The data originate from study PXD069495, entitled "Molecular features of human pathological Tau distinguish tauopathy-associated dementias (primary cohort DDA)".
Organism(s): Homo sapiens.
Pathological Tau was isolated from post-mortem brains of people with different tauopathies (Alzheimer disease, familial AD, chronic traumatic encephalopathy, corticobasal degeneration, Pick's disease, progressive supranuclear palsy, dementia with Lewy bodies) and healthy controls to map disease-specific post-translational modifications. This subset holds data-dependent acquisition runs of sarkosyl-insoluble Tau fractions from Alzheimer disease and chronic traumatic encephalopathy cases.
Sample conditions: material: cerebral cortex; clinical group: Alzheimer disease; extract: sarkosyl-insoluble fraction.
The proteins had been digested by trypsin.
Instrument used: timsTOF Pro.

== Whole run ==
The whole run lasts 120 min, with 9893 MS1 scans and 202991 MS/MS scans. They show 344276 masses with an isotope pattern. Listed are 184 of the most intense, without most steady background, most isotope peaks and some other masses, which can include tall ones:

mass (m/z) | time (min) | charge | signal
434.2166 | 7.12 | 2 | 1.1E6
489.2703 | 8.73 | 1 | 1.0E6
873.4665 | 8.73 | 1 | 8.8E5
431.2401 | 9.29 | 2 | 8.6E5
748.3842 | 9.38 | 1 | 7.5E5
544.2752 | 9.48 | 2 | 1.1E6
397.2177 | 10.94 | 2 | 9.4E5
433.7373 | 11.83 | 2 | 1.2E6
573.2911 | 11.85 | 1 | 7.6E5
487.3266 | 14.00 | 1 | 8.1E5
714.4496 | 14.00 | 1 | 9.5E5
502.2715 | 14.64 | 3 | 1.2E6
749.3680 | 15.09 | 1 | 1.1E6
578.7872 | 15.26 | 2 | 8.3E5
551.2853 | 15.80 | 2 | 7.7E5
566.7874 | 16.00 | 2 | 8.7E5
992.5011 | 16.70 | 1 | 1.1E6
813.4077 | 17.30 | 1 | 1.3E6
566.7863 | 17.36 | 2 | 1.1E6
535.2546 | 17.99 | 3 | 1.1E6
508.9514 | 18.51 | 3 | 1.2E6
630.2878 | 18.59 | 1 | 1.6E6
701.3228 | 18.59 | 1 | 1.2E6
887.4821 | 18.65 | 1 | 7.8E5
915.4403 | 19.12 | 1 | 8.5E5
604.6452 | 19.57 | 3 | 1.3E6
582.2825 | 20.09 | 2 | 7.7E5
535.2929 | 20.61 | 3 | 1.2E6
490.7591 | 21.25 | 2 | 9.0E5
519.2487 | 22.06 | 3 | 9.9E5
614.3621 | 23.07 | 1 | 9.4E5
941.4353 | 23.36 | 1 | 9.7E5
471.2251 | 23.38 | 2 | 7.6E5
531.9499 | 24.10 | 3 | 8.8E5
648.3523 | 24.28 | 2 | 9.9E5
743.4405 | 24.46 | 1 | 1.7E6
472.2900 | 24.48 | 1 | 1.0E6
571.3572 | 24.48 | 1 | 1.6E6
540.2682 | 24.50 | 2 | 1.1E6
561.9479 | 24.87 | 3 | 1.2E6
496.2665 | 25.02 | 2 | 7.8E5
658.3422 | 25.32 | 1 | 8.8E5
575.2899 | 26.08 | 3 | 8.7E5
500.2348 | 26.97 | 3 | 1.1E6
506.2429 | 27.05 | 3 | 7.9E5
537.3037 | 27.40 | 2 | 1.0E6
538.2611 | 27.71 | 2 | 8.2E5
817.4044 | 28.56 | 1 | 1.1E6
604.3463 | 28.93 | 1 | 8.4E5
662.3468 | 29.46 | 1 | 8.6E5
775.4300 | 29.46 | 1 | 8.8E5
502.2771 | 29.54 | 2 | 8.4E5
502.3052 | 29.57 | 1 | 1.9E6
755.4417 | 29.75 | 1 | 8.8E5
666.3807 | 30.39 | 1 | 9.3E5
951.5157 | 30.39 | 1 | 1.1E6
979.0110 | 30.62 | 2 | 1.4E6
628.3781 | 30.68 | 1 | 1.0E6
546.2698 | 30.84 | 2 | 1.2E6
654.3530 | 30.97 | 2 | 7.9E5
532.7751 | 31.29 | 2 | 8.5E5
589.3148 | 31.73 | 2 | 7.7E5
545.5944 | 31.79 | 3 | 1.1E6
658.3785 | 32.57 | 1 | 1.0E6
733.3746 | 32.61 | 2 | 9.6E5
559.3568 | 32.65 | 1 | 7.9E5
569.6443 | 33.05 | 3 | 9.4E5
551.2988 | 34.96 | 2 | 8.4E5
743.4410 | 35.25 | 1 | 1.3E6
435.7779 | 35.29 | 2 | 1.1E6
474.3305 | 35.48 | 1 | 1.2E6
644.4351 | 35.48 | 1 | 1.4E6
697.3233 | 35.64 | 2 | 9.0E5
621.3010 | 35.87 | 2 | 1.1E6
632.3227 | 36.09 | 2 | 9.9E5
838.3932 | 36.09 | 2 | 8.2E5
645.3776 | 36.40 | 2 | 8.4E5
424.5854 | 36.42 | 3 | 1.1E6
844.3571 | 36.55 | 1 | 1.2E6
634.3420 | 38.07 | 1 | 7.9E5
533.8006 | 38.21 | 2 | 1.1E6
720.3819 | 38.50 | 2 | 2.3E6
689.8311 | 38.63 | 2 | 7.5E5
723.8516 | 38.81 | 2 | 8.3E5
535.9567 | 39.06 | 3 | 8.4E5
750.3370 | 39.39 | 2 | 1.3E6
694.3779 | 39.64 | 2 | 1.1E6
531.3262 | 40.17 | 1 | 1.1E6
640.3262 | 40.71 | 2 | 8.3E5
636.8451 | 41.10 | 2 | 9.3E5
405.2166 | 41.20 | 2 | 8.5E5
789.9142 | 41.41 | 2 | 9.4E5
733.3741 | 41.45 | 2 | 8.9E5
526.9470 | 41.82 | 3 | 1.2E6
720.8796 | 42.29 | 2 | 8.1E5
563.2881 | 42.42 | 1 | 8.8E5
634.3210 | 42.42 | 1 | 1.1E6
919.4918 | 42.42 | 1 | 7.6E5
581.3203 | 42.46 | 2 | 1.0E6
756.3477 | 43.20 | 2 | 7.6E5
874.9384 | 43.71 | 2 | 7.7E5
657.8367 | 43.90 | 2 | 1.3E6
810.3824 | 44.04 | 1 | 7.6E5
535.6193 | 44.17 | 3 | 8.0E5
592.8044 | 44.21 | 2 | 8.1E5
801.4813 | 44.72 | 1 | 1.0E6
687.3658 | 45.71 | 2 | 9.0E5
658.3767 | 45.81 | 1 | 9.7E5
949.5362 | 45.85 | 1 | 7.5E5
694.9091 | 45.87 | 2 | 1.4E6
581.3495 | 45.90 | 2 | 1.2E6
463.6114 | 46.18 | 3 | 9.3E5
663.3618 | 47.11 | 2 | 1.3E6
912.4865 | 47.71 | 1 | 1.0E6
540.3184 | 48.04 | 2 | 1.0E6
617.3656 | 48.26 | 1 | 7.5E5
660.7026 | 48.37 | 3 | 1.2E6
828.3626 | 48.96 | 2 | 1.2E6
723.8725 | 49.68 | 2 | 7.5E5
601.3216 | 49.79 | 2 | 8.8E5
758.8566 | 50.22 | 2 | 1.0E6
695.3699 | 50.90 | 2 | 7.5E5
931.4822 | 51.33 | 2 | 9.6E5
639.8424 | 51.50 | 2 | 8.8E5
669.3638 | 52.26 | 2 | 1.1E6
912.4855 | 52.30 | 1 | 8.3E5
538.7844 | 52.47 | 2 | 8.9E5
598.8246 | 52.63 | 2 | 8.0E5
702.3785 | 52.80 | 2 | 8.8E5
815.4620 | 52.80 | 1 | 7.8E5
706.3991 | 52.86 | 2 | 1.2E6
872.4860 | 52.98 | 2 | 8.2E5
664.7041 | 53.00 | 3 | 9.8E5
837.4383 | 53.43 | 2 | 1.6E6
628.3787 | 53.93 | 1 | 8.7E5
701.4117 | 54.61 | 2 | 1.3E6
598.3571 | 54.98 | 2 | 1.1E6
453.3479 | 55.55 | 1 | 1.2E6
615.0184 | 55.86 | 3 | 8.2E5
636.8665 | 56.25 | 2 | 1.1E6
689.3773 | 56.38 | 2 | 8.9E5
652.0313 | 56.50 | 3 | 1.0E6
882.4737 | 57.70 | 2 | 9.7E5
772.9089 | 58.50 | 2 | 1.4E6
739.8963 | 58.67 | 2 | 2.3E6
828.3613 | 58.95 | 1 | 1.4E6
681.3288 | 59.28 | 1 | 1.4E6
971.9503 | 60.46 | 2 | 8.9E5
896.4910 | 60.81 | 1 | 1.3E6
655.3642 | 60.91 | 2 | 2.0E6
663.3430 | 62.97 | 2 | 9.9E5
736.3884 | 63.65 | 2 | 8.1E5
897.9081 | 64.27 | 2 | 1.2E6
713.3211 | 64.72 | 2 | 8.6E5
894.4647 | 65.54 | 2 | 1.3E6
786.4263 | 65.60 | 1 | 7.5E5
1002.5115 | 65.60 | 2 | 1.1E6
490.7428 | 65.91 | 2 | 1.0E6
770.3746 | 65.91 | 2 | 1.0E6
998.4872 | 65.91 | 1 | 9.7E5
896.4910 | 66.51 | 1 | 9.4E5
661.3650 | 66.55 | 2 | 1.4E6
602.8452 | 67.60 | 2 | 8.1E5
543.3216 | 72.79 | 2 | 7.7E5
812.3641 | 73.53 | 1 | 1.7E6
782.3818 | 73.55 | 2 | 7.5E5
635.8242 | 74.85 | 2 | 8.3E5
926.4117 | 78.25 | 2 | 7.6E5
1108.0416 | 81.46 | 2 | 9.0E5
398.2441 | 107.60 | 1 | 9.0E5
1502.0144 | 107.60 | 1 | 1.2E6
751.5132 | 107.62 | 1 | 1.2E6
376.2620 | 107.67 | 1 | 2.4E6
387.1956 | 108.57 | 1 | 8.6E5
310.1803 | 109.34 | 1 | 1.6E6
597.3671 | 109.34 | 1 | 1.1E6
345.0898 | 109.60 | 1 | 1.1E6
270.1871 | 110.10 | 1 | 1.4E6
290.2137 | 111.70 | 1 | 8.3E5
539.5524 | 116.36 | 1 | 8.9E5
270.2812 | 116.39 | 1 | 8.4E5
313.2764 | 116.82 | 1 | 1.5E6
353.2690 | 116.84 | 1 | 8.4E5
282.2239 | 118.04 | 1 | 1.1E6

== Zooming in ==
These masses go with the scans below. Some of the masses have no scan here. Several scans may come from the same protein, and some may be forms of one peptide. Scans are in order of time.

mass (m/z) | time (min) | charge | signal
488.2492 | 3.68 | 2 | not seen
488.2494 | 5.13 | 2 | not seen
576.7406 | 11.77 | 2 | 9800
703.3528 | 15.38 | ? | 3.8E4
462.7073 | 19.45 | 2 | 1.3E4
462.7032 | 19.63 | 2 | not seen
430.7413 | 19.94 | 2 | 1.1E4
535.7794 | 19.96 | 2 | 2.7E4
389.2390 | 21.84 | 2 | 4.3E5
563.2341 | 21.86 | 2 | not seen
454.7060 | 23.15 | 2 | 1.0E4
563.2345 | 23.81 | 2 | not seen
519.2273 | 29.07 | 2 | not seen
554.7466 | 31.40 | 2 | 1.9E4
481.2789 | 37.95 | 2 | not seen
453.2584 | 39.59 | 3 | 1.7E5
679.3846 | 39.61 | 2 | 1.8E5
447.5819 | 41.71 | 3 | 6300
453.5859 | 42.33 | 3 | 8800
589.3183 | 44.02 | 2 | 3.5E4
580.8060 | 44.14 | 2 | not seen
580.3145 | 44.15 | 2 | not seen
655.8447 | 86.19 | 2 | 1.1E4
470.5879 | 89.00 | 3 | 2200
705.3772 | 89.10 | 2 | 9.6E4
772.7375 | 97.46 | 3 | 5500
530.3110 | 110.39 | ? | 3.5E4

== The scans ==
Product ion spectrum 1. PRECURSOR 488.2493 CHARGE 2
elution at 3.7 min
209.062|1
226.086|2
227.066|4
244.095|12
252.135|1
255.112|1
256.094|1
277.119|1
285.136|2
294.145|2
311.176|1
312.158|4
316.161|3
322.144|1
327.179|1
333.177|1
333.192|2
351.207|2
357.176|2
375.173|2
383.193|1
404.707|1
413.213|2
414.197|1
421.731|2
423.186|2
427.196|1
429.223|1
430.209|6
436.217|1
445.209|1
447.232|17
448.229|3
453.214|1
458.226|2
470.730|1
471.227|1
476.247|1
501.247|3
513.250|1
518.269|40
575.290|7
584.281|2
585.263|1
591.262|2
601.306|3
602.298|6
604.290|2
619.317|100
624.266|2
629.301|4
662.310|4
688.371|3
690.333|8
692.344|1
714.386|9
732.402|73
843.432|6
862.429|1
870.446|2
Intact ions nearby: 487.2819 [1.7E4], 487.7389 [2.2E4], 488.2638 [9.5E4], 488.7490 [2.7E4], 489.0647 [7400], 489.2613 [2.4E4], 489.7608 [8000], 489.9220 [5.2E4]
Peak identities: b2-H2O = 226.086, b2-NH3 = 227.066, b2 = 244.095, y3-NH3 = 316.161, y3 = 333.192, b3 = 357.176, y8-H2O 2+ = 421.731, y4-H2O = 429.223, y4-NH3 = 430.209, y4 = 447.232, b4 = 458.226, y5-NH3 = 501.247, y5 = 518.269, y6-H2O = 601.306, y6 = 619.317, y7-H2O = 714.386, y7 = 732.402, y8-NH3 = 843.432
Rank 1: DQLTANSAR
Match confidence: 0.99
Source protein: Glial fibrillary acidic protein (GFAP, P14136)

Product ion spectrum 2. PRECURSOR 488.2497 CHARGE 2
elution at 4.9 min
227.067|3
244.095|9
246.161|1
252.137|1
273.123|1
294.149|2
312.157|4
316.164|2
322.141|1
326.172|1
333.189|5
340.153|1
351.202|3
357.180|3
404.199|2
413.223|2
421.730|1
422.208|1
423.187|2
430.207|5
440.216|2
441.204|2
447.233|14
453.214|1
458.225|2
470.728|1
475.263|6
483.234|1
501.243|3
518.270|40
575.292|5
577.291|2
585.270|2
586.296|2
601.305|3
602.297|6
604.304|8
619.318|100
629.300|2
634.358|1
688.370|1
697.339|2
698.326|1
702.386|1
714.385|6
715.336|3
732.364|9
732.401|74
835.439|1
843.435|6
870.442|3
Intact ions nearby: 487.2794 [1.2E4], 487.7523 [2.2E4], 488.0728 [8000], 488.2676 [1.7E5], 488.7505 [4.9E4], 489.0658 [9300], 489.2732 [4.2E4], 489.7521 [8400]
The same precursor as scan 1. Recurring here: that scan's b2, b3, b4, y3, y4, y5, y6 and y7.
Peak identities: b2-NH3 = 227.067, b2 = 244.095, y3-NH3 = 316.164, y3 = 333.189, b3-NH3 = 340.153, b3 = 357.180, y8-H2O 2+ = 421.730, y4-NH3 = 430.207, b4-H2O = 440.216, b4-NH3 = 441.204, y4 = 447.233, b4 = 458.225, y5-NH3 = 501.243, y5 = 518.270, y6-H2O = 601.305, y6-NH3 = 602.297, y6 = 619.318, y7-H2O = 714.385, y7 = 732.401, y8-NH3 = 843.435
Rank 1: DQLTANSAR
Match confidence: 0.99
Source protein: Glial fibrillary acidic protein (GFAP, P14136)

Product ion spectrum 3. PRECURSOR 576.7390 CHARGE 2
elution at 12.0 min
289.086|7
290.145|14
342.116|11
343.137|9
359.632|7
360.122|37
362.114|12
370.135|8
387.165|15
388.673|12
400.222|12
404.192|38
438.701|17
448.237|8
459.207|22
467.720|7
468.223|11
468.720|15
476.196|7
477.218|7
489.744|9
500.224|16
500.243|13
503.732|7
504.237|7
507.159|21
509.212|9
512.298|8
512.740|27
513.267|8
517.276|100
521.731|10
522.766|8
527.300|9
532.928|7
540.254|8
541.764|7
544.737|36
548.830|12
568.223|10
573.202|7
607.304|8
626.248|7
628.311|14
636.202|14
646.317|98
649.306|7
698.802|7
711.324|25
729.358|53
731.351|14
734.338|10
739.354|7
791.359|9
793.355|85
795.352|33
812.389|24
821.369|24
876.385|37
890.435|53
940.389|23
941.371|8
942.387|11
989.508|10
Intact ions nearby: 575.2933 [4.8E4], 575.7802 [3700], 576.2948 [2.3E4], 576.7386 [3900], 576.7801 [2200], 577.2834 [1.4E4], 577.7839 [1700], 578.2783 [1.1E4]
Peak identities: y2 = 290.145, b3-H2O = 342.116, b3 = 360.122, y3-NH3 = 387.165, y6-NH3 2+ = 388.673, y3 = 404.192, y4-NH3 = 500.243, b4 = 507.159, y4 = 517.276, parent-CH4SO 2+ = 544.737, parent-NH3 2+ = 568.223, y5-H2O = 628.311, b5 = 636.202, y5 = 646.317, y6-CH4SO = 729.358, y6 = 793.355
Rank 1: (+27.99)-AEMM(+15.99)ELNDR
Match confidence: 0.90
Source protein: Glial fibrillary acidic protein (GFAP, P14136)

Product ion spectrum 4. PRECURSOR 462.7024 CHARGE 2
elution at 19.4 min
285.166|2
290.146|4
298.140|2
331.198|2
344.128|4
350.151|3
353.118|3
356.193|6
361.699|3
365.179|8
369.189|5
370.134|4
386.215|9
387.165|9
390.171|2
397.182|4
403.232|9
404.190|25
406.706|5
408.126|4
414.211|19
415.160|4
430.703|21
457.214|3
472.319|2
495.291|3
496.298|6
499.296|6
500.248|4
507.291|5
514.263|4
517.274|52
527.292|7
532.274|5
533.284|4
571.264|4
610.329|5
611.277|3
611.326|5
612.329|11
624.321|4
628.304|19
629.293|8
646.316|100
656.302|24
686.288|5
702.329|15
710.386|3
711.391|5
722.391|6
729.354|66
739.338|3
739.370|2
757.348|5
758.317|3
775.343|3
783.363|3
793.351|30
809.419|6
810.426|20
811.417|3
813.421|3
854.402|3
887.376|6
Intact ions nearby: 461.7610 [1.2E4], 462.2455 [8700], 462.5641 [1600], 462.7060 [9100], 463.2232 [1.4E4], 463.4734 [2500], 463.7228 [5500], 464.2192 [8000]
Compared with scan 3, this peptide measures about 228.07 Da lighter. Shared peaks include scan 3's y2, y3, y4, y5 and y6. Moved by the same mass: scan 3's b5 to 408.126 (b3 here).
Peak identities: y2 = 290.146, b3-CH4SO = 344.128, y6-CH4SO 2+ = 365.179, y3-NH3 = 387.165, int. M(+15.99)EL = 390.171, y6 2+ = 397.182, y3 = 404.190, b3 = 408.126, parent-CH4SO 2+ = 430.703, b4-CH4SO = 457.214, y4-NH3 = 500.248, y4 = 517.274, y5-H2O = 628.304, y5-NH3 = 629.293, y5 = 646.316, y6-CH4SO = 729.354, y6-H2O = 775.343, y6 = 793.351
Rank 1: MM(+15.99)ELNDR
Match confidence: 0.99
Source protein: Glial fibrillary acidic protein (GFAP, P14136)

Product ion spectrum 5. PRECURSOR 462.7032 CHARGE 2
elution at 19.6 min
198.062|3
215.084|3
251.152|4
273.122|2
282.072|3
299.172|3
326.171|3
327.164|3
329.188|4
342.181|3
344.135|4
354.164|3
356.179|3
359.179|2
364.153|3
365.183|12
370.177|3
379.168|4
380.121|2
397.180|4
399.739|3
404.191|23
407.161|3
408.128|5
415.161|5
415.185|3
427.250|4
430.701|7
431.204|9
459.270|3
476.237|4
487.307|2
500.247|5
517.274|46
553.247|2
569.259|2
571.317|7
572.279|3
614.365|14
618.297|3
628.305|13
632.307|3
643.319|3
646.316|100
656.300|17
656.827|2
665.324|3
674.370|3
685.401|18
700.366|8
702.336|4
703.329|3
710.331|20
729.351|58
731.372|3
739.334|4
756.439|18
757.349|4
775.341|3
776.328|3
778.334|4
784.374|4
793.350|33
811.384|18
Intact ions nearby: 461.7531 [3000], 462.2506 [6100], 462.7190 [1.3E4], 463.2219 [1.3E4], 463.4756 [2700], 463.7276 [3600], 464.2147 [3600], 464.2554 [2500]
Same precursor as scan 4 and at about the same time. The peaks in common include scan 4's b3, y3, y4, y5, y6 and y6 2+.
Peak identities: b2-CH4SO = 215.084, y2-NH3 = 273.122, y6-CH4SO 2+ = 365.183, y6 2+ = 397.180, y3 = 404.191, b3 = 408.128, parent-CH4SO 2+ = 430.701, y4-NH3 = 500.247, y4 = 517.274, y5-H2O = 628.305, y5 = 646.316, y6-CH4SO = 729.351, y6-H2O = 775.341, y6-NH3 = 776.328, y6 = 793.350
Rank 1: MM(+15.99)ELNDR
Match confidence: 0.98
Source protein: Glial fibrillary acidic protein (GFAP, P14136)

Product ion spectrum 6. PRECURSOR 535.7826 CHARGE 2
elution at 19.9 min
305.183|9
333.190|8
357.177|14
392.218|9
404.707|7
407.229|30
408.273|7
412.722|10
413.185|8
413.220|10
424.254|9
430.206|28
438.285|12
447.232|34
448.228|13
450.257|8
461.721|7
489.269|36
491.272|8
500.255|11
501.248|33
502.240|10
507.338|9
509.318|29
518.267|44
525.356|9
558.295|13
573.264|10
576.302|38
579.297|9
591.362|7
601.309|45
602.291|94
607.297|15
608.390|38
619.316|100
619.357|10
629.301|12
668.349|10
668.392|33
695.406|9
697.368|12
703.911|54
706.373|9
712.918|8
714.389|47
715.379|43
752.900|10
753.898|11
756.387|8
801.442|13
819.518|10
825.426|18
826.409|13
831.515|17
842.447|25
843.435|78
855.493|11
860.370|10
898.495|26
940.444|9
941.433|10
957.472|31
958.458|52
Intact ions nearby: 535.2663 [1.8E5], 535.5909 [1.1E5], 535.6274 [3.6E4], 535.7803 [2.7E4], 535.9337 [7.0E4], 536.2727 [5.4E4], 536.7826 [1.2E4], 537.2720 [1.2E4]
Relative to scan 2, this peptide measures about 95.07 Da heavier. Shared peaks include scan 2's y3, y4 and y5. Shifted by that mass: that scan's y6 to 714.389 (y7 here).
Peak identities: y3 = 333.190, b3 = 357.177, y8-H2O 2+ = 412.722, y8-NH3 2+ = 413.220, y4-NH3 = 430.206, y4 = 447.232, y5-H2O = 500.255, y5-NH3 = 501.248, y5 = 518.267, y6 = 601.309, y7-NH3 = 697.368, y7 = 714.389, b8 = 825.426, y8 = 842.447, y9-NH3 = 940.444, y9 = 957.472
Rank 1: LDQLT(-18.01)ANSAR
Match confidence: 0.85
Source protein: Glial fibrillary acidic protein (GFAP, P14136)

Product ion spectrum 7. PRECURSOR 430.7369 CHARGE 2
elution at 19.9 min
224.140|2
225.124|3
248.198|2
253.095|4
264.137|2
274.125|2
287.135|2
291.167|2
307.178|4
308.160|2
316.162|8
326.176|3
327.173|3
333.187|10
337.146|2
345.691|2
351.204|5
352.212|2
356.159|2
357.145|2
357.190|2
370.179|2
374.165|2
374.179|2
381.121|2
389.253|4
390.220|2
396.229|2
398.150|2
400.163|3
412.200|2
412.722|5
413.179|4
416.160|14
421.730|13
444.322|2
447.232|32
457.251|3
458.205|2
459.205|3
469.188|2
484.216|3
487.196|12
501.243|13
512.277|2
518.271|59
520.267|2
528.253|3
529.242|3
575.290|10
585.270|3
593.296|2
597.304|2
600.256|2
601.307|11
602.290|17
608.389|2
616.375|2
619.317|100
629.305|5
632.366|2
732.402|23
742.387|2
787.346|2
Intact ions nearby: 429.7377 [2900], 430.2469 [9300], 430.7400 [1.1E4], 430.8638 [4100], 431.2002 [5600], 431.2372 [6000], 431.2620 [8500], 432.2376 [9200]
Relative to scan 1, this peptide measures about 115.02 Da lighter. The peaks in common include scan 1's y3, y4, y5, y6 and y7.
Peak identities: b2-H2O = 224.140, b2-NH3 = 225.124, int. TAN = 287.135, y3-NH3 = 316.162, b3-NH3 = 326.176, y3 = 333.187, int. TANS = 374.165, b4-H2O = 396.229, parent-H2O 2+ = 421.730, y4 = 447.232, y5-NH3 = 501.243, y5 = 518.271, b6-H2O = 597.304, y6-H2O = 601.307, y6-NH3 = 602.290, y6 = 619.317, y7 = 732.402
Rank 1: QLTANSAR
Match confidence: 0.99
Source protein: Glial fibrillary acidic protein (GFAP, P14136)

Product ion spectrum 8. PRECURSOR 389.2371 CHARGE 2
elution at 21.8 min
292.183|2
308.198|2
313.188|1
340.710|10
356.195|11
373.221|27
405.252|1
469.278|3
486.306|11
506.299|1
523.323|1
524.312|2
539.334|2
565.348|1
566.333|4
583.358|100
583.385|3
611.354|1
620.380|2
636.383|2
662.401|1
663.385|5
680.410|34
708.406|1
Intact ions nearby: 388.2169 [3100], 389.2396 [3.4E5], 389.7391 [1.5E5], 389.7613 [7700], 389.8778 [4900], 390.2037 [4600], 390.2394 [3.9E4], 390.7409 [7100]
Peak identities: y5 2+ = 292.183, int. PPL = 308.198, y6 2+ = 340.710, y3-NH3 = 356.195, y3 = 373.221, b4 = 405.252, y4-NH3 = 469.278, y4 = 486.306, int. PPLPT = 506.299, y5-H2O = 565.348, y5-NH3 = 566.333, y5 = 583.358, y6-H2O = 662.401, y6-NH3 = 663.385, y6 = 680.410
Rank 1: PPPLPTR
Match confidence: 0.99
Source protein: Glial fibrillary acidic protein (GFAP, P14136)

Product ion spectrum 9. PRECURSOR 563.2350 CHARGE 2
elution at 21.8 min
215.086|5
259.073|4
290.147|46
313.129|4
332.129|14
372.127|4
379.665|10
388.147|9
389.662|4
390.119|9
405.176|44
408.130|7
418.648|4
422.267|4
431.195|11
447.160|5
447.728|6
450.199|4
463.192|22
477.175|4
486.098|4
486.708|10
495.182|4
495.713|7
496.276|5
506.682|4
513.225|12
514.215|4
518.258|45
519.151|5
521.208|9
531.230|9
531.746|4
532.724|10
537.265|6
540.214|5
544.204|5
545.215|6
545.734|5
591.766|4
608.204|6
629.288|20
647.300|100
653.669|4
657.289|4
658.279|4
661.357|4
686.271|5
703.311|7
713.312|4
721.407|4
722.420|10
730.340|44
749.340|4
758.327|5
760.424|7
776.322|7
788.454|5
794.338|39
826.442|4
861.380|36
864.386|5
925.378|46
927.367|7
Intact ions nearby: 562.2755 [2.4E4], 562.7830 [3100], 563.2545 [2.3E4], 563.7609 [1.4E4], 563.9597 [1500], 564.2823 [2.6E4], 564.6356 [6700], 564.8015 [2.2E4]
Peak identities: y2 = 290.147, b3 = 332.129, y3-NH3 = 388.147, int. EMM(+15.99)-H2O = 390.119, y3 = 405.176, int. EMM(+15.99) = 408.130, y7-CH4SO 2+ = 431.195, y7 2+ = 463.192, y4 = 518.258, int. MM(+15.99)EL = 521.208, parent-CH4SO 2+ = 531.230, b5 = 608.204, y5-H2O = 629.288, y5 = 647.300, b6-CH4SO = 657.289, y6-CH4SO = 730.340, y6-H2O = 776.322, y6 = 794.338, y7-CH4SO = 861.380, y7 = 925.378
Rank 1: AEMM(+15.99)ELN(+0.98)DR
Match confidence: 0.99
Source protein: Glial fibrillary acidic protein (GFAP, P14136)

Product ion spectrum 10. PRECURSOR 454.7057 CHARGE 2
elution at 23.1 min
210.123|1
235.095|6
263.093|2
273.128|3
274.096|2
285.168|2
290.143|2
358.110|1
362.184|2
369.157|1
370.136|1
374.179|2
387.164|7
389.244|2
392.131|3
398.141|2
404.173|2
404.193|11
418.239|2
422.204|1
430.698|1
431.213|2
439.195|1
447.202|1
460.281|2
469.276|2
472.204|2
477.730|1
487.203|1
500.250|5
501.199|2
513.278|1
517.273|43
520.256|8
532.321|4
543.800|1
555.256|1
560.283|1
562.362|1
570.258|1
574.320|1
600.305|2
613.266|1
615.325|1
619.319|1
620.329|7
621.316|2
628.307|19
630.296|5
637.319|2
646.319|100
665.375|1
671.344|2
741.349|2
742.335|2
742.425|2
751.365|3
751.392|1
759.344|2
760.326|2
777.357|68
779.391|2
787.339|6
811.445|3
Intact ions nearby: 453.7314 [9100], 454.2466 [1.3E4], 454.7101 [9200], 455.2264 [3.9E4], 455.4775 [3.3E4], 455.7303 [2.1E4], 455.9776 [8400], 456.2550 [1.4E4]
Against scan 4, the neutral mass is about 15.99 Da lighter. Shared peaks include scan 4's y2, y3, y4 and y5. Moved by the same mass: scan 4's b3 to 392.131, y6 to 777.357.
Peak identities: a2 = 235.095, b2 = 263.093, y2 = 290.143, y3-NH3 = 387.164, b3 = 392.131, y3 = 404.193, int. ELND = 472.204, b4-H2O = 487.203, y4-NH3 = 500.250, y4 = 517.273, y5-H2O = 628.307, y5 = 646.319, y6-H2O = 759.344, y6-NH3 = 760.326, y6 = 777.357
Rank 1: MMELNDR
Match confidence: 0.99
Source protein: Glial fibrillary acidic protein (GFAP, P14136)

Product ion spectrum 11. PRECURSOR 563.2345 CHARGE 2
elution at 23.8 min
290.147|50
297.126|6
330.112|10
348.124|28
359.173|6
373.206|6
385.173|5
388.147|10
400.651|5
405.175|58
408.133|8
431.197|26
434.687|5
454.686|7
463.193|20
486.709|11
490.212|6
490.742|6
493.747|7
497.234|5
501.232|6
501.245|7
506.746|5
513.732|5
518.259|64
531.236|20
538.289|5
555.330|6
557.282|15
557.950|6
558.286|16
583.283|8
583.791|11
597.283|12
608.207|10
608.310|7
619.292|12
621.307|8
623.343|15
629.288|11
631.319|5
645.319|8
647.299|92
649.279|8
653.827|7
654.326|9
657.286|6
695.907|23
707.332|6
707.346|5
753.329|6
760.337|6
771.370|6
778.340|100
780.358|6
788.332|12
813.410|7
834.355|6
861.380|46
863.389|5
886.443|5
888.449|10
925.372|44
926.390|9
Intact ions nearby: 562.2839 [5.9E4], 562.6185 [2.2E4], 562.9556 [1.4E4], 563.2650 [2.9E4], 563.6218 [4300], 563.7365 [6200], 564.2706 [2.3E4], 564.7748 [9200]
Same precursor as scan 9, but 2 min later. A modification may sit on another residue here, which would move the fragments between the two sites. Recurring here: that scan's b5, y2, y3, y4, y5, y7 and y7 2+.
Peak identities: y2 = 290.147, b3-H2O = 330.112, b3 = 348.124, y3-NH3 = 388.147, y3 = 405.175, y7-CH4SO 2+ = 431.197, y7 2+ = 463.193, y4-NH3 = 501.232, y4 = 518.259, parent-CH4SO 2+ = 531.236, b5 = 608.207, y5-H2O = 629.288, y5 = 647.299, y6-H2O = 760.337, y6 = 778.340, y7-CH4SO = 861.380, y7 = 925.372
Rank 1: AEM(+15.99)MELN(+0.98)DR
Match confidence: 0.99
Source protein: Glial fibrillary acidic protein (GFAP, P14136)

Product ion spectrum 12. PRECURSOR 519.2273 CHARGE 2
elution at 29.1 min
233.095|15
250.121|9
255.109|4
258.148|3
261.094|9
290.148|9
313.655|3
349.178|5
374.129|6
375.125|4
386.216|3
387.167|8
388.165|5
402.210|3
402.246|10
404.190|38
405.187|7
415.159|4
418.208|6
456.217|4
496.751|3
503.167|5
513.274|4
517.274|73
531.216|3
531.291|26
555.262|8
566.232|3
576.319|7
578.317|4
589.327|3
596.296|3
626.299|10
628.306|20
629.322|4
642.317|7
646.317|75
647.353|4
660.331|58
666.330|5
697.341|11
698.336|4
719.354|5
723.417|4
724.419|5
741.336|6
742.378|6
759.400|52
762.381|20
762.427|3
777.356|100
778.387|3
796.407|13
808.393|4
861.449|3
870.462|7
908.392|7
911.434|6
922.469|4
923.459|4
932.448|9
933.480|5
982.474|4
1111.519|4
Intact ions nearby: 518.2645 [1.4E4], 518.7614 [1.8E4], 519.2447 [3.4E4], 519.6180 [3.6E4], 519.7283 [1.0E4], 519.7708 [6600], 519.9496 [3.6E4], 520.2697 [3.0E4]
Compared with scan 10, the neutral mass is about 129.04 Da heavier. Recurring here: that scan's y2, y3, y4, y5 and y6.
Peak identities: a2 = 233.095, b2 = 261.094, y2 = 290.148, y3-NH3 = 387.167, y3 = 404.190, b4-H2O = 503.167, y4 = 517.274, y5-H2O = 628.306, y5 = 646.317, y6 = 777.356, y7 = 908.392
Rank 1: EMMELNDR
Match confidence: 0.99
Source protein: Glial fibrillary acidic protein (GFAP, P14136)

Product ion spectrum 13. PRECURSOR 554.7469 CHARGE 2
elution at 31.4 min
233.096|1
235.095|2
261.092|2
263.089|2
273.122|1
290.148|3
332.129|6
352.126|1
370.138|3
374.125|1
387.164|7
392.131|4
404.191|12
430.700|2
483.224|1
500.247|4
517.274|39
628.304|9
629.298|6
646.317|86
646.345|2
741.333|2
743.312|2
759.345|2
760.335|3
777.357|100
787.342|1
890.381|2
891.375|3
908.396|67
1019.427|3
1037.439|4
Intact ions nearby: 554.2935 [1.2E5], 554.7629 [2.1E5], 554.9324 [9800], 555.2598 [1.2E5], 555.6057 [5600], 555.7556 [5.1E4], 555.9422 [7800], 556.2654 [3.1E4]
Compared with scan 12, the neutral mass is about 71.04 Da heavier. Recurring here: that scan's y2, y3, y4, y5, y6 and y7. Shifted by that mass: that scan's b2 to 332.129 (b3 here).
Peak identities: int. EM-CO = 233.096, int. MM-CO = 235.095, int. EM = 261.092, int. MM = 263.089, y2-NH3 = 273.122, y2 = 290.148, b3 = 332.129, y3-NH3 = 387.164, int. EMM = 392.131, y3 = 404.191, y4-NH3 = 500.247, y4 = 517.274, y5-H2O = 628.304, y5-NH3 = 629.298, y5 = 646.317, y6-H2O = 759.345, y6-NH3 = 760.335, y6 = 777.357, y7-H2O = 890.381, y7-NH3 = 891.375, y7 = 908.396, y8-H2O = 1019.427, y8 = 1037.439
Rank 1: AEMMELNDR
Match confidence: 0.99
Source protein: Glial fibrillary acidic protein (GFAP, P14136)

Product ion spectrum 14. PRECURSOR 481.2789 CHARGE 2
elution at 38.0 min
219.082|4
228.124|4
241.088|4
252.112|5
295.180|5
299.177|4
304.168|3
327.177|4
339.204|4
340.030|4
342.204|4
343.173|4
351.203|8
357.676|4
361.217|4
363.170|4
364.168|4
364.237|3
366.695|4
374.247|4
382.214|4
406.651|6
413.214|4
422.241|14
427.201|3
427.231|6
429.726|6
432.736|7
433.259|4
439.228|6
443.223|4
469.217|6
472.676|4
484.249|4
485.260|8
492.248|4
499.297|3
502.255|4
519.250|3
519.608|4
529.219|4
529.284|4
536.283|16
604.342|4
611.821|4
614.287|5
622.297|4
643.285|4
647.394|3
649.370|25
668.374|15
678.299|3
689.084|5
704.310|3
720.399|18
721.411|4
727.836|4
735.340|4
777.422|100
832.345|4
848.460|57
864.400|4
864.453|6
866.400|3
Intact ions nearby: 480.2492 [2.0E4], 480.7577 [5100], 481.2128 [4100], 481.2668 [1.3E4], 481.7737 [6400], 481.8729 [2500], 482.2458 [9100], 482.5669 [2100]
Peak identities: b4-H2O = 295.180, y3 = 351.203, y4 = 422.241, y5-NH3 = 519.250, y5 = 536.283, y6 = 649.370, b8 = 668.374, y7 = 720.399, y8 = 777.422, y9 = 848.460
Rank 1: LAGALNAGFK
Match confidence: 0.99
Source protein: Glial fibrillary acidic protein (GFAP, P14136)

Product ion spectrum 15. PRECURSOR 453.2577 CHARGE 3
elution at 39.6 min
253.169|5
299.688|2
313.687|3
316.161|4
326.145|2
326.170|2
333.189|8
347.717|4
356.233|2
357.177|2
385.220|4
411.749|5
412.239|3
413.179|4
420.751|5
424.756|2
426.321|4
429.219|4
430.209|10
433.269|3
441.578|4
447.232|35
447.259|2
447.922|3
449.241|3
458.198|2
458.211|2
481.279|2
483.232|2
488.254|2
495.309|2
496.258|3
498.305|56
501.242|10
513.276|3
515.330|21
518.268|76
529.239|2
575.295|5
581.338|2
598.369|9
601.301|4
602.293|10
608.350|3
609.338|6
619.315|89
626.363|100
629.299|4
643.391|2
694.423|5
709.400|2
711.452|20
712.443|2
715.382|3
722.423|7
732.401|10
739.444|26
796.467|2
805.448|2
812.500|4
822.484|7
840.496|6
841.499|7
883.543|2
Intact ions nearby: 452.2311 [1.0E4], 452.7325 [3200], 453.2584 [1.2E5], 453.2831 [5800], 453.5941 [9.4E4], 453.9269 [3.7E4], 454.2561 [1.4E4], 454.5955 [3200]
Against scan 2, this peptide measures about 382.27 Da heavier. The peaks in common include that scan's y3, y4, y5, y6 and y7. Moved by the same mass: that scan's b2 to 626.363 (b5 here), b3 to 739.444 (b6 here), b4 to 840.496 (b7 here).
Peak identities: b2-NH3 = 253.169, b5 2+ = 313.687, y3-NH3 = 316.161, y3 = 333.189, int. LDQ = 357.177, int. RLD = 385.220, b7-H2O 2+ = 411.749, b7-NH3 2+ = 412.239, b7 2+ = 420.751, y4-H2O = 429.219, y4-NH3 = 430.209, y4 = 447.232, b4-NH3 = 481.279, b4 = 498.305, y5-NH3 = 501.242, int. RLDQ = 513.276, y5 = 518.268, a5 = 598.369, y6-H2O = 601.301, y6-NH3 = 602.293, b5-H2O = 608.350, b5-NH3 = 609.338, y6 = 619.315, b5 = 626.363, a6 = 711.452, y7-NH3 = 715.382, b6-NH3 = 722.423, y7 = 732.401, b6 = 739.444, a7 = 812.500, b7-H2O = 822.484, b7 = 840.496
Rank 1: LRLDQLTANSAR
Match confidence: 0.99
Source protein: Glial fibrillary acidic protein (GFAP, P14136)

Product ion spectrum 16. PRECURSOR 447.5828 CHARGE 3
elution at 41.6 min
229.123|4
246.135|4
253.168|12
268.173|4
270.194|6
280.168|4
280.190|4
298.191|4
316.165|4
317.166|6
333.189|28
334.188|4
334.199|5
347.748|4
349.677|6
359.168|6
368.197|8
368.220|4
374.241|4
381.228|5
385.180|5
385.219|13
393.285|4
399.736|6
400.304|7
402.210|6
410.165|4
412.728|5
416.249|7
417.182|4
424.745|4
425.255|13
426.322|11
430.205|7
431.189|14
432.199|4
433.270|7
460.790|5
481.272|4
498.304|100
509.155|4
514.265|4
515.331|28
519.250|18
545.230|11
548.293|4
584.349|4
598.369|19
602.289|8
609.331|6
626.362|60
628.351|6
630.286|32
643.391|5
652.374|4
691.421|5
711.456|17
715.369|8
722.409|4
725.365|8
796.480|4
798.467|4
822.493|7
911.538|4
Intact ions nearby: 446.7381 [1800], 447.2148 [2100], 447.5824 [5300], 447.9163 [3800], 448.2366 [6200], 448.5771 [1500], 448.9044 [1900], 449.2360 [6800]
Against scan 15, the neutral mass is about 17.02 Da lighter. Recurring here: scan 15's b4, b5 and y3. Shifted by that mass: that scan's y4 to 430.205, y6 to 602.289, y7 to 715.369.
Peak identities: b2-NH3 = 253.168, b2 = 270.194, y3-NH3 = 316.165, y3 = 333.189, y7-NH3 2+ = 349.677, int. RLD = 385.219, y4 = 430.205, b4-NH3 = 481.272, b4 = 498.304, b10 2+ = 548.293, a5 = 598.369, y6 = 602.289, b5-NH3 = 609.331, b5 = 626.362, y7 = 715.369, b7-H2O = 822.493, b8 = 911.538
Rank 1: LRLDQLTAN(-17.03)SAR
Match confidence: 0.75
Source protein: Glial fibrillary acidic protein (GFAP, P14136), if the peptide is right

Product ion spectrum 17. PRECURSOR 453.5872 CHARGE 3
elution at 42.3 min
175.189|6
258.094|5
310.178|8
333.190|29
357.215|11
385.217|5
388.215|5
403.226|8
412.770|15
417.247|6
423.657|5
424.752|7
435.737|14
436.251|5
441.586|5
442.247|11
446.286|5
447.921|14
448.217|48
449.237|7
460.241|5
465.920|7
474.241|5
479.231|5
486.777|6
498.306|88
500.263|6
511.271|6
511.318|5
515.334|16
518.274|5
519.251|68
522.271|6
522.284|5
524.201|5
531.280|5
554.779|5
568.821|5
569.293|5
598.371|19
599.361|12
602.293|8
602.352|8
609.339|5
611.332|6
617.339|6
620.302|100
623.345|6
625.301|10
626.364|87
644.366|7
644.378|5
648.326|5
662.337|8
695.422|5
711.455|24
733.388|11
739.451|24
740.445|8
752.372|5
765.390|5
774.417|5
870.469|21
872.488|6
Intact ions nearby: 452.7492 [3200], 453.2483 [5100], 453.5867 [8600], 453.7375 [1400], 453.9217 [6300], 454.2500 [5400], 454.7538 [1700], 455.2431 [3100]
Relative to scan 15, this peptide measures about 0.99 Da heavier. The peaks in common include that scan's b4, b5, b6 and y3. Moved by the same mass: scan 15's y4 to 448.217, y5 to 519.251, y6 to 620.302, y7 to 733.388.
Peak identities: y3 = 333.190, y4 = 448.217, b4 = 498.306, y5 = 519.251, a5 = 598.371, y6-H2O = 602.293, b5-NH3 = 609.339, y6 = 620.302, b5 = 626.364, a6 = 711.455, y7 = 733.388, b6 = 739.451
Rank 1: LRLDQLTAN(+0.98)SAR
Match confidence: 0.99
Source protein: Glial fibrillary acidic protein (GFAP, P14136)

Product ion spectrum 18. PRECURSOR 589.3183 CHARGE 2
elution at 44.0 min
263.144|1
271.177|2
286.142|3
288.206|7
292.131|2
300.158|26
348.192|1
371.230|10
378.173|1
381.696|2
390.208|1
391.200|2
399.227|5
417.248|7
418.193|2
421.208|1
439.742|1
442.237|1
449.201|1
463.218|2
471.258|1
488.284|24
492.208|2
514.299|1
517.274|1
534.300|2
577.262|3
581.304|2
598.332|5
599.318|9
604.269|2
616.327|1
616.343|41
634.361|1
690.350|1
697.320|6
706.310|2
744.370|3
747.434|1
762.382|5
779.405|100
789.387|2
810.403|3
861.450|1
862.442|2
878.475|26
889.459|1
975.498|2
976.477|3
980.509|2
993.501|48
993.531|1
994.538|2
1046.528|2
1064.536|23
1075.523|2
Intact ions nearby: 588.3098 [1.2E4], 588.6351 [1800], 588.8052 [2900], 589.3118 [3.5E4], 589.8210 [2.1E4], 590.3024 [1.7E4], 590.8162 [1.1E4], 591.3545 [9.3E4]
Peak identities: y2-NH3 = 271.177, int. ADV = 286.142, y2 = 288.206, int. YQ = 292.131, b3 = 300.158, a4 = 371.230, y6-NH3 2+ = 381.696, y6 2+ = 390.208, int. VYQ = 391.200, b4 = 399.227, y3 = 417.248, y7 2+ = 439.742, int. ADVY = 449.201, y4-NH3 = 471.258, y4 = 488.284, int. YQAE = 492.208, y5-H2O = 598.332, y5-NH3 = 599.318, y5 = 616.343, b6 = 690.350, b7-NH3 = 744.370, y6-NH3 = 762.382, y6 = 779.405, y7-NH3 = 861.450, y7 = 878.475, y8-H2O = 975.498, y8-NH3 = 976.477, y8 = 993.501, y9-H2O = 1046.528, y9 = 1064.536
Rank 1: LADVYQAELR
Match confidence: 0.99
Source protein: Glial fibrillary acidic protein (GFAP, P14136)

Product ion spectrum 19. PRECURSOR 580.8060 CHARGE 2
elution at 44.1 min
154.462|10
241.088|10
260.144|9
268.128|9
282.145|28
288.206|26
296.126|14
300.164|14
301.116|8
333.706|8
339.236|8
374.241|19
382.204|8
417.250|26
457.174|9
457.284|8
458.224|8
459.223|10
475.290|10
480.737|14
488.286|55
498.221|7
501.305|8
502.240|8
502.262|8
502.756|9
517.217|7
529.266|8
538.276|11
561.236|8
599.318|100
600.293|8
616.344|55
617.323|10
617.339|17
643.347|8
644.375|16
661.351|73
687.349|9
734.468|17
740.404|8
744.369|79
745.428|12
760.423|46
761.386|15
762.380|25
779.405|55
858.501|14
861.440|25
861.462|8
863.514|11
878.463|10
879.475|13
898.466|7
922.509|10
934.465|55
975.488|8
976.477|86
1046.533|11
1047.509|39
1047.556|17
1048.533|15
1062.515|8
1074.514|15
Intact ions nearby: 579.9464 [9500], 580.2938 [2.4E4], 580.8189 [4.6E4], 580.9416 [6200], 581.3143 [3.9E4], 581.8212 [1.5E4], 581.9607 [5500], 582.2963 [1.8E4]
Peak identities: nothing assigned
Rank 1: none found

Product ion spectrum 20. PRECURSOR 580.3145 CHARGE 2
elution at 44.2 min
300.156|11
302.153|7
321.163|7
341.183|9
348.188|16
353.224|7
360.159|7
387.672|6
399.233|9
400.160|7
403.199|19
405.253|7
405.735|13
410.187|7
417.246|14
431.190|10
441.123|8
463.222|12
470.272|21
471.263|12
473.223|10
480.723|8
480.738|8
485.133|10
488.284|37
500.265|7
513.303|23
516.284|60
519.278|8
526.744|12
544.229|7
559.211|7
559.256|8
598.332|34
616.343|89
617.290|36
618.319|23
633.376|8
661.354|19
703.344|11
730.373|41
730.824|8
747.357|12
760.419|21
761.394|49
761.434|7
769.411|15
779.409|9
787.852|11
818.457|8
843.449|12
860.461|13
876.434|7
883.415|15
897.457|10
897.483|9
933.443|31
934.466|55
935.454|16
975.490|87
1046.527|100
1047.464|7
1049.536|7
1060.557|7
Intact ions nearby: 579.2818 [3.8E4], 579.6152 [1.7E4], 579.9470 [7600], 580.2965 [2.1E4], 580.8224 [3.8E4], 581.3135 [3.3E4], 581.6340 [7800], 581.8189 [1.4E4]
Peak identities: nothing assigned
Rank 1: none found

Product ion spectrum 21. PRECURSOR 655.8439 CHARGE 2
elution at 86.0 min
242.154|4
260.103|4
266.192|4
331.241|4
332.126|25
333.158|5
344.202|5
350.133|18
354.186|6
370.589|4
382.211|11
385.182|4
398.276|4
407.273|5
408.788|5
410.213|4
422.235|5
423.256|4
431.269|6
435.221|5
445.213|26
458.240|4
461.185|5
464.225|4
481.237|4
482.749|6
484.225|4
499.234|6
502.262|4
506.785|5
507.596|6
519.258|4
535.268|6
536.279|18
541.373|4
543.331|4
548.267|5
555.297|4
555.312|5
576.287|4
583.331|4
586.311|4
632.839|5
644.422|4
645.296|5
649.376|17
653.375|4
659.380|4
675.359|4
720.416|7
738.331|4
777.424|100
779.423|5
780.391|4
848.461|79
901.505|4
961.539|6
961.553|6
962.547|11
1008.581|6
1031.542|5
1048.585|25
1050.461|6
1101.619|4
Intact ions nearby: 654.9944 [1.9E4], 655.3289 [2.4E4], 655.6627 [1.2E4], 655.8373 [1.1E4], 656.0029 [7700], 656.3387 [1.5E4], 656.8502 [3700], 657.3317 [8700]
Against scan 14, the neutral mass is about 349.13 Da heavier. The peaks in common include that scan's y4, y5, y6, y8 and y9.
Peak identities: b3-H2O = 332.126, b3 = 350.133, y4 = 422.235, b4-H2O = 445.213, y5-NH3 = 519.258, y5 = 536.279, y6 = 649.376, y7 = 720.416, y8 = 777.424, y9 = 848.461, y10 = 961.553, y11-NH3 = 1031.542, y11 = 1048.585
Rank 1: DFSLAGALNAGFK
Match confidence: 0.99
Source protein: Glial fibrillary acidic protein (GFAP, P14136)

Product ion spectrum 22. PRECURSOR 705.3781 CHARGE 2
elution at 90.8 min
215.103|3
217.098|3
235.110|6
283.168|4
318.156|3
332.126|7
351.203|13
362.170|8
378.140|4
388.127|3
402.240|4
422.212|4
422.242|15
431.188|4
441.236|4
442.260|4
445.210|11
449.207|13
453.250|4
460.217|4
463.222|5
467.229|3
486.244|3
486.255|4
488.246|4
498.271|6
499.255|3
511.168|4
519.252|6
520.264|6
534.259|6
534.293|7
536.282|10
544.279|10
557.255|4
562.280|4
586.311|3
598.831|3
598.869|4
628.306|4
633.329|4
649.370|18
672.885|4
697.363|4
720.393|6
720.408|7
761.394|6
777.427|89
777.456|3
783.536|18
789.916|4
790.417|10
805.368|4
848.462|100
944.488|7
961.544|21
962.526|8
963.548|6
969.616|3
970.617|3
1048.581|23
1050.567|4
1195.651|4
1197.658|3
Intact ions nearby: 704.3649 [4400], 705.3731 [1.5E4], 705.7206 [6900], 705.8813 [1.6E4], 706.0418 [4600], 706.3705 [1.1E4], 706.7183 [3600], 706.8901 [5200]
Against scan 21, this peptide measures about 99.07 Da heavier. Recurring here: scan 21's y4, y5, y6, y7, y8, y9, y10 and y11. Shifted by that mass: that scan's b3 to 449.207 (b4 here).
Peak identities: b2 = 215.103, int. FS-H2O = 217.098, int. FS = 235.110, y3 = 351.203, b3 = 362.170, y4 = 422.242, b4-H2O = 431.188, b4 = 449.207, int. DFSL = 463.222, y5-NH3 = 519.252, a5 = 534.293, y5 = 536.282, b5-H2O = 544.279, b5 = 562.280, b6 = 633.329, y6 = 649.370, y7 = 720.408, b8 = 761.394, y8 = 777.427, y9 = 848.462, y10 = 961.544, y11 = 1048.581, y12 = 1195.651
Rank 1: VDFSLAGALNAGFK
Match confidence: 0.99
Source protein: Glial fibrillary acidic protein (GFAP, P14136)

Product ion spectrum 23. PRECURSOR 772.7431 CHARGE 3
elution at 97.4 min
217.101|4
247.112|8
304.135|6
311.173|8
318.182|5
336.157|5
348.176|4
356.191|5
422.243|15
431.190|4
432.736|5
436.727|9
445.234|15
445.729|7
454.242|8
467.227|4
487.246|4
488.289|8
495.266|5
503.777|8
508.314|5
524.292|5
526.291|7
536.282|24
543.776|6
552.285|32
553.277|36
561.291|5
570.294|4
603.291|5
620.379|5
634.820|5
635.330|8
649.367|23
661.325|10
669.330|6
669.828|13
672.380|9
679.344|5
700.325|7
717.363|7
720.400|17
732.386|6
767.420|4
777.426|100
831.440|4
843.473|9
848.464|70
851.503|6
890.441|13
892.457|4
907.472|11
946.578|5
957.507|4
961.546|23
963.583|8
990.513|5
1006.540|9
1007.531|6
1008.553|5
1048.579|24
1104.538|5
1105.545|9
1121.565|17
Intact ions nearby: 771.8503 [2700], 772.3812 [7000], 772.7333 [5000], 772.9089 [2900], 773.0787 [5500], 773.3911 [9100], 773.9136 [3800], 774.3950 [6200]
Compared with scan 22, the neutral mass is about 906.47 Da heavier. Recurring here: that scan's y4, y5, y6, y7, y8, y9, y10 and y11. Shifted by that mass: scan 22's b2 to 1121.565 (b10 here).
Peak identities: a2 = 217.101, int. PTR(+0.98) = 356.191, y4 = 422.243, b8-H2O 2+ = 445.234, b8-NH3 2+ = 445.729, b8 2+ = 454.242, b5-CH4SO = 488.289, b9 2+ = 503.777, a5 = 524.292, y5 = 536.282, b5 = 552.285, b10 2+ = 561.291, b11 2+ = 634.820, y6 = 649.367, b12-H2O 2+ = 669.330, b12-NH3 2+ = 669.828, y7 = 720.400, y8 = 777.426, y9-NH3 = 831.440, b8-CH4SO = 843.473, y9 = 848.464, b8-NH3 = 890.441, b8 = 907.472, y10 = 961.546, b9 = 1006.540, y11 = 1048.579, b10-NH3 = 1104.538, b10 = 1121.565
Rank 1: M(+15.99)PPPLPTR(+0.98)VDFSLAGALNAGFK
Match confidence: 0.60
Competing matches: MPP(+15.99)PLPTR(+0.98)VDFSLAGALNAGFK (0.10); MPPP(+15.99)LPTR(+0.98)VDFSLAGALNAGFK (0.10); MP(+15.99)PPLPTR(+0.98)VDFSLAGALNAGFK (0.10)
Positional isomers that this scan does not fully resolve.
Source protein: Glial fibrillary acidic protein (GFAP, P14136)

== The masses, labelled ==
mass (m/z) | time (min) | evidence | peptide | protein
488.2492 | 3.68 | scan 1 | DQLTANSAR | GFAP
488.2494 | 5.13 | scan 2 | DQLTANSAR | GFAP
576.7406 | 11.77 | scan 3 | (+27.99)-AEMM(+15.99)ELNDR | GFAP
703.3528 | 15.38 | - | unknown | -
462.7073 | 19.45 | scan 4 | MM(+15.99)ELNDR | GFAP
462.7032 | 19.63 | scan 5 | MM(+15.99)ELNDR | GFAP
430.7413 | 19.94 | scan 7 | QLTANSAR | GFAP
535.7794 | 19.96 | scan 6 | LDQLT(-18.01)ANSAR | GFAP
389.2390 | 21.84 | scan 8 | PPPLPTR | GFAP
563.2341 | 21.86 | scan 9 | AEMM(+15.99)ELN(+0.98)DR | GFAP
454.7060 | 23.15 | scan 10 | MMELNDR | GFAP
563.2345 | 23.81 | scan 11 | AEM(+15.99)MELN(+0.98)DR | GFAP
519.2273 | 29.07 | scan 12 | EMMELNDR | GFAP
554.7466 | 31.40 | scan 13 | AEMMELNDR | GFAP
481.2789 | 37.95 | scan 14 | LAGALNAGFK | GFAP
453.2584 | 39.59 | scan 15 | LRLDQLTANSAR | GFAP
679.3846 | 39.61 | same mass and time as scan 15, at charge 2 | LRLDQLTANSAR | GFAP
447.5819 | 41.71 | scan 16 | LRLDQLTAN(-17.03)SAR (uncertain) | GFAP, if the peptide is right
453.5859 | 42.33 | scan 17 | LRLDQLTAN(+0.98)SAR | GFAP
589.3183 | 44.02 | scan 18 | LADVYQAELR | GFAP
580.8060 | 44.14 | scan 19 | unknown | -
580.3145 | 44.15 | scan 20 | unknown | -
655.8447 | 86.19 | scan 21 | DFSLAGALNAGFK | GFAP
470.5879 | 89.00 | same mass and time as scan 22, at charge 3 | VDFSLAGALNAGFK | GFAP
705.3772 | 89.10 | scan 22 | VDFSLAGALNAGFK | GFAP
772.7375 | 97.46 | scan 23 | M(+15.99)PPPLPTR(+0.98)VDFSLAGALNAGFK (site uncertain) | GFAP
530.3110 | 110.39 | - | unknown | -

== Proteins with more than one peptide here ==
- Scans 1, 2, 3, 4, 5, 6, 7, 8, 9, 10, 11, 12, 13, 14, 15, 17, 18, 21, 22 and 23: 13 peptides of Glial fibrillary acidic protein (GFAP, P14136). These scans cover residues 42-63, 71-79, 112-121 and 125-136 of its 432 residues. Scan 16 may belong here too.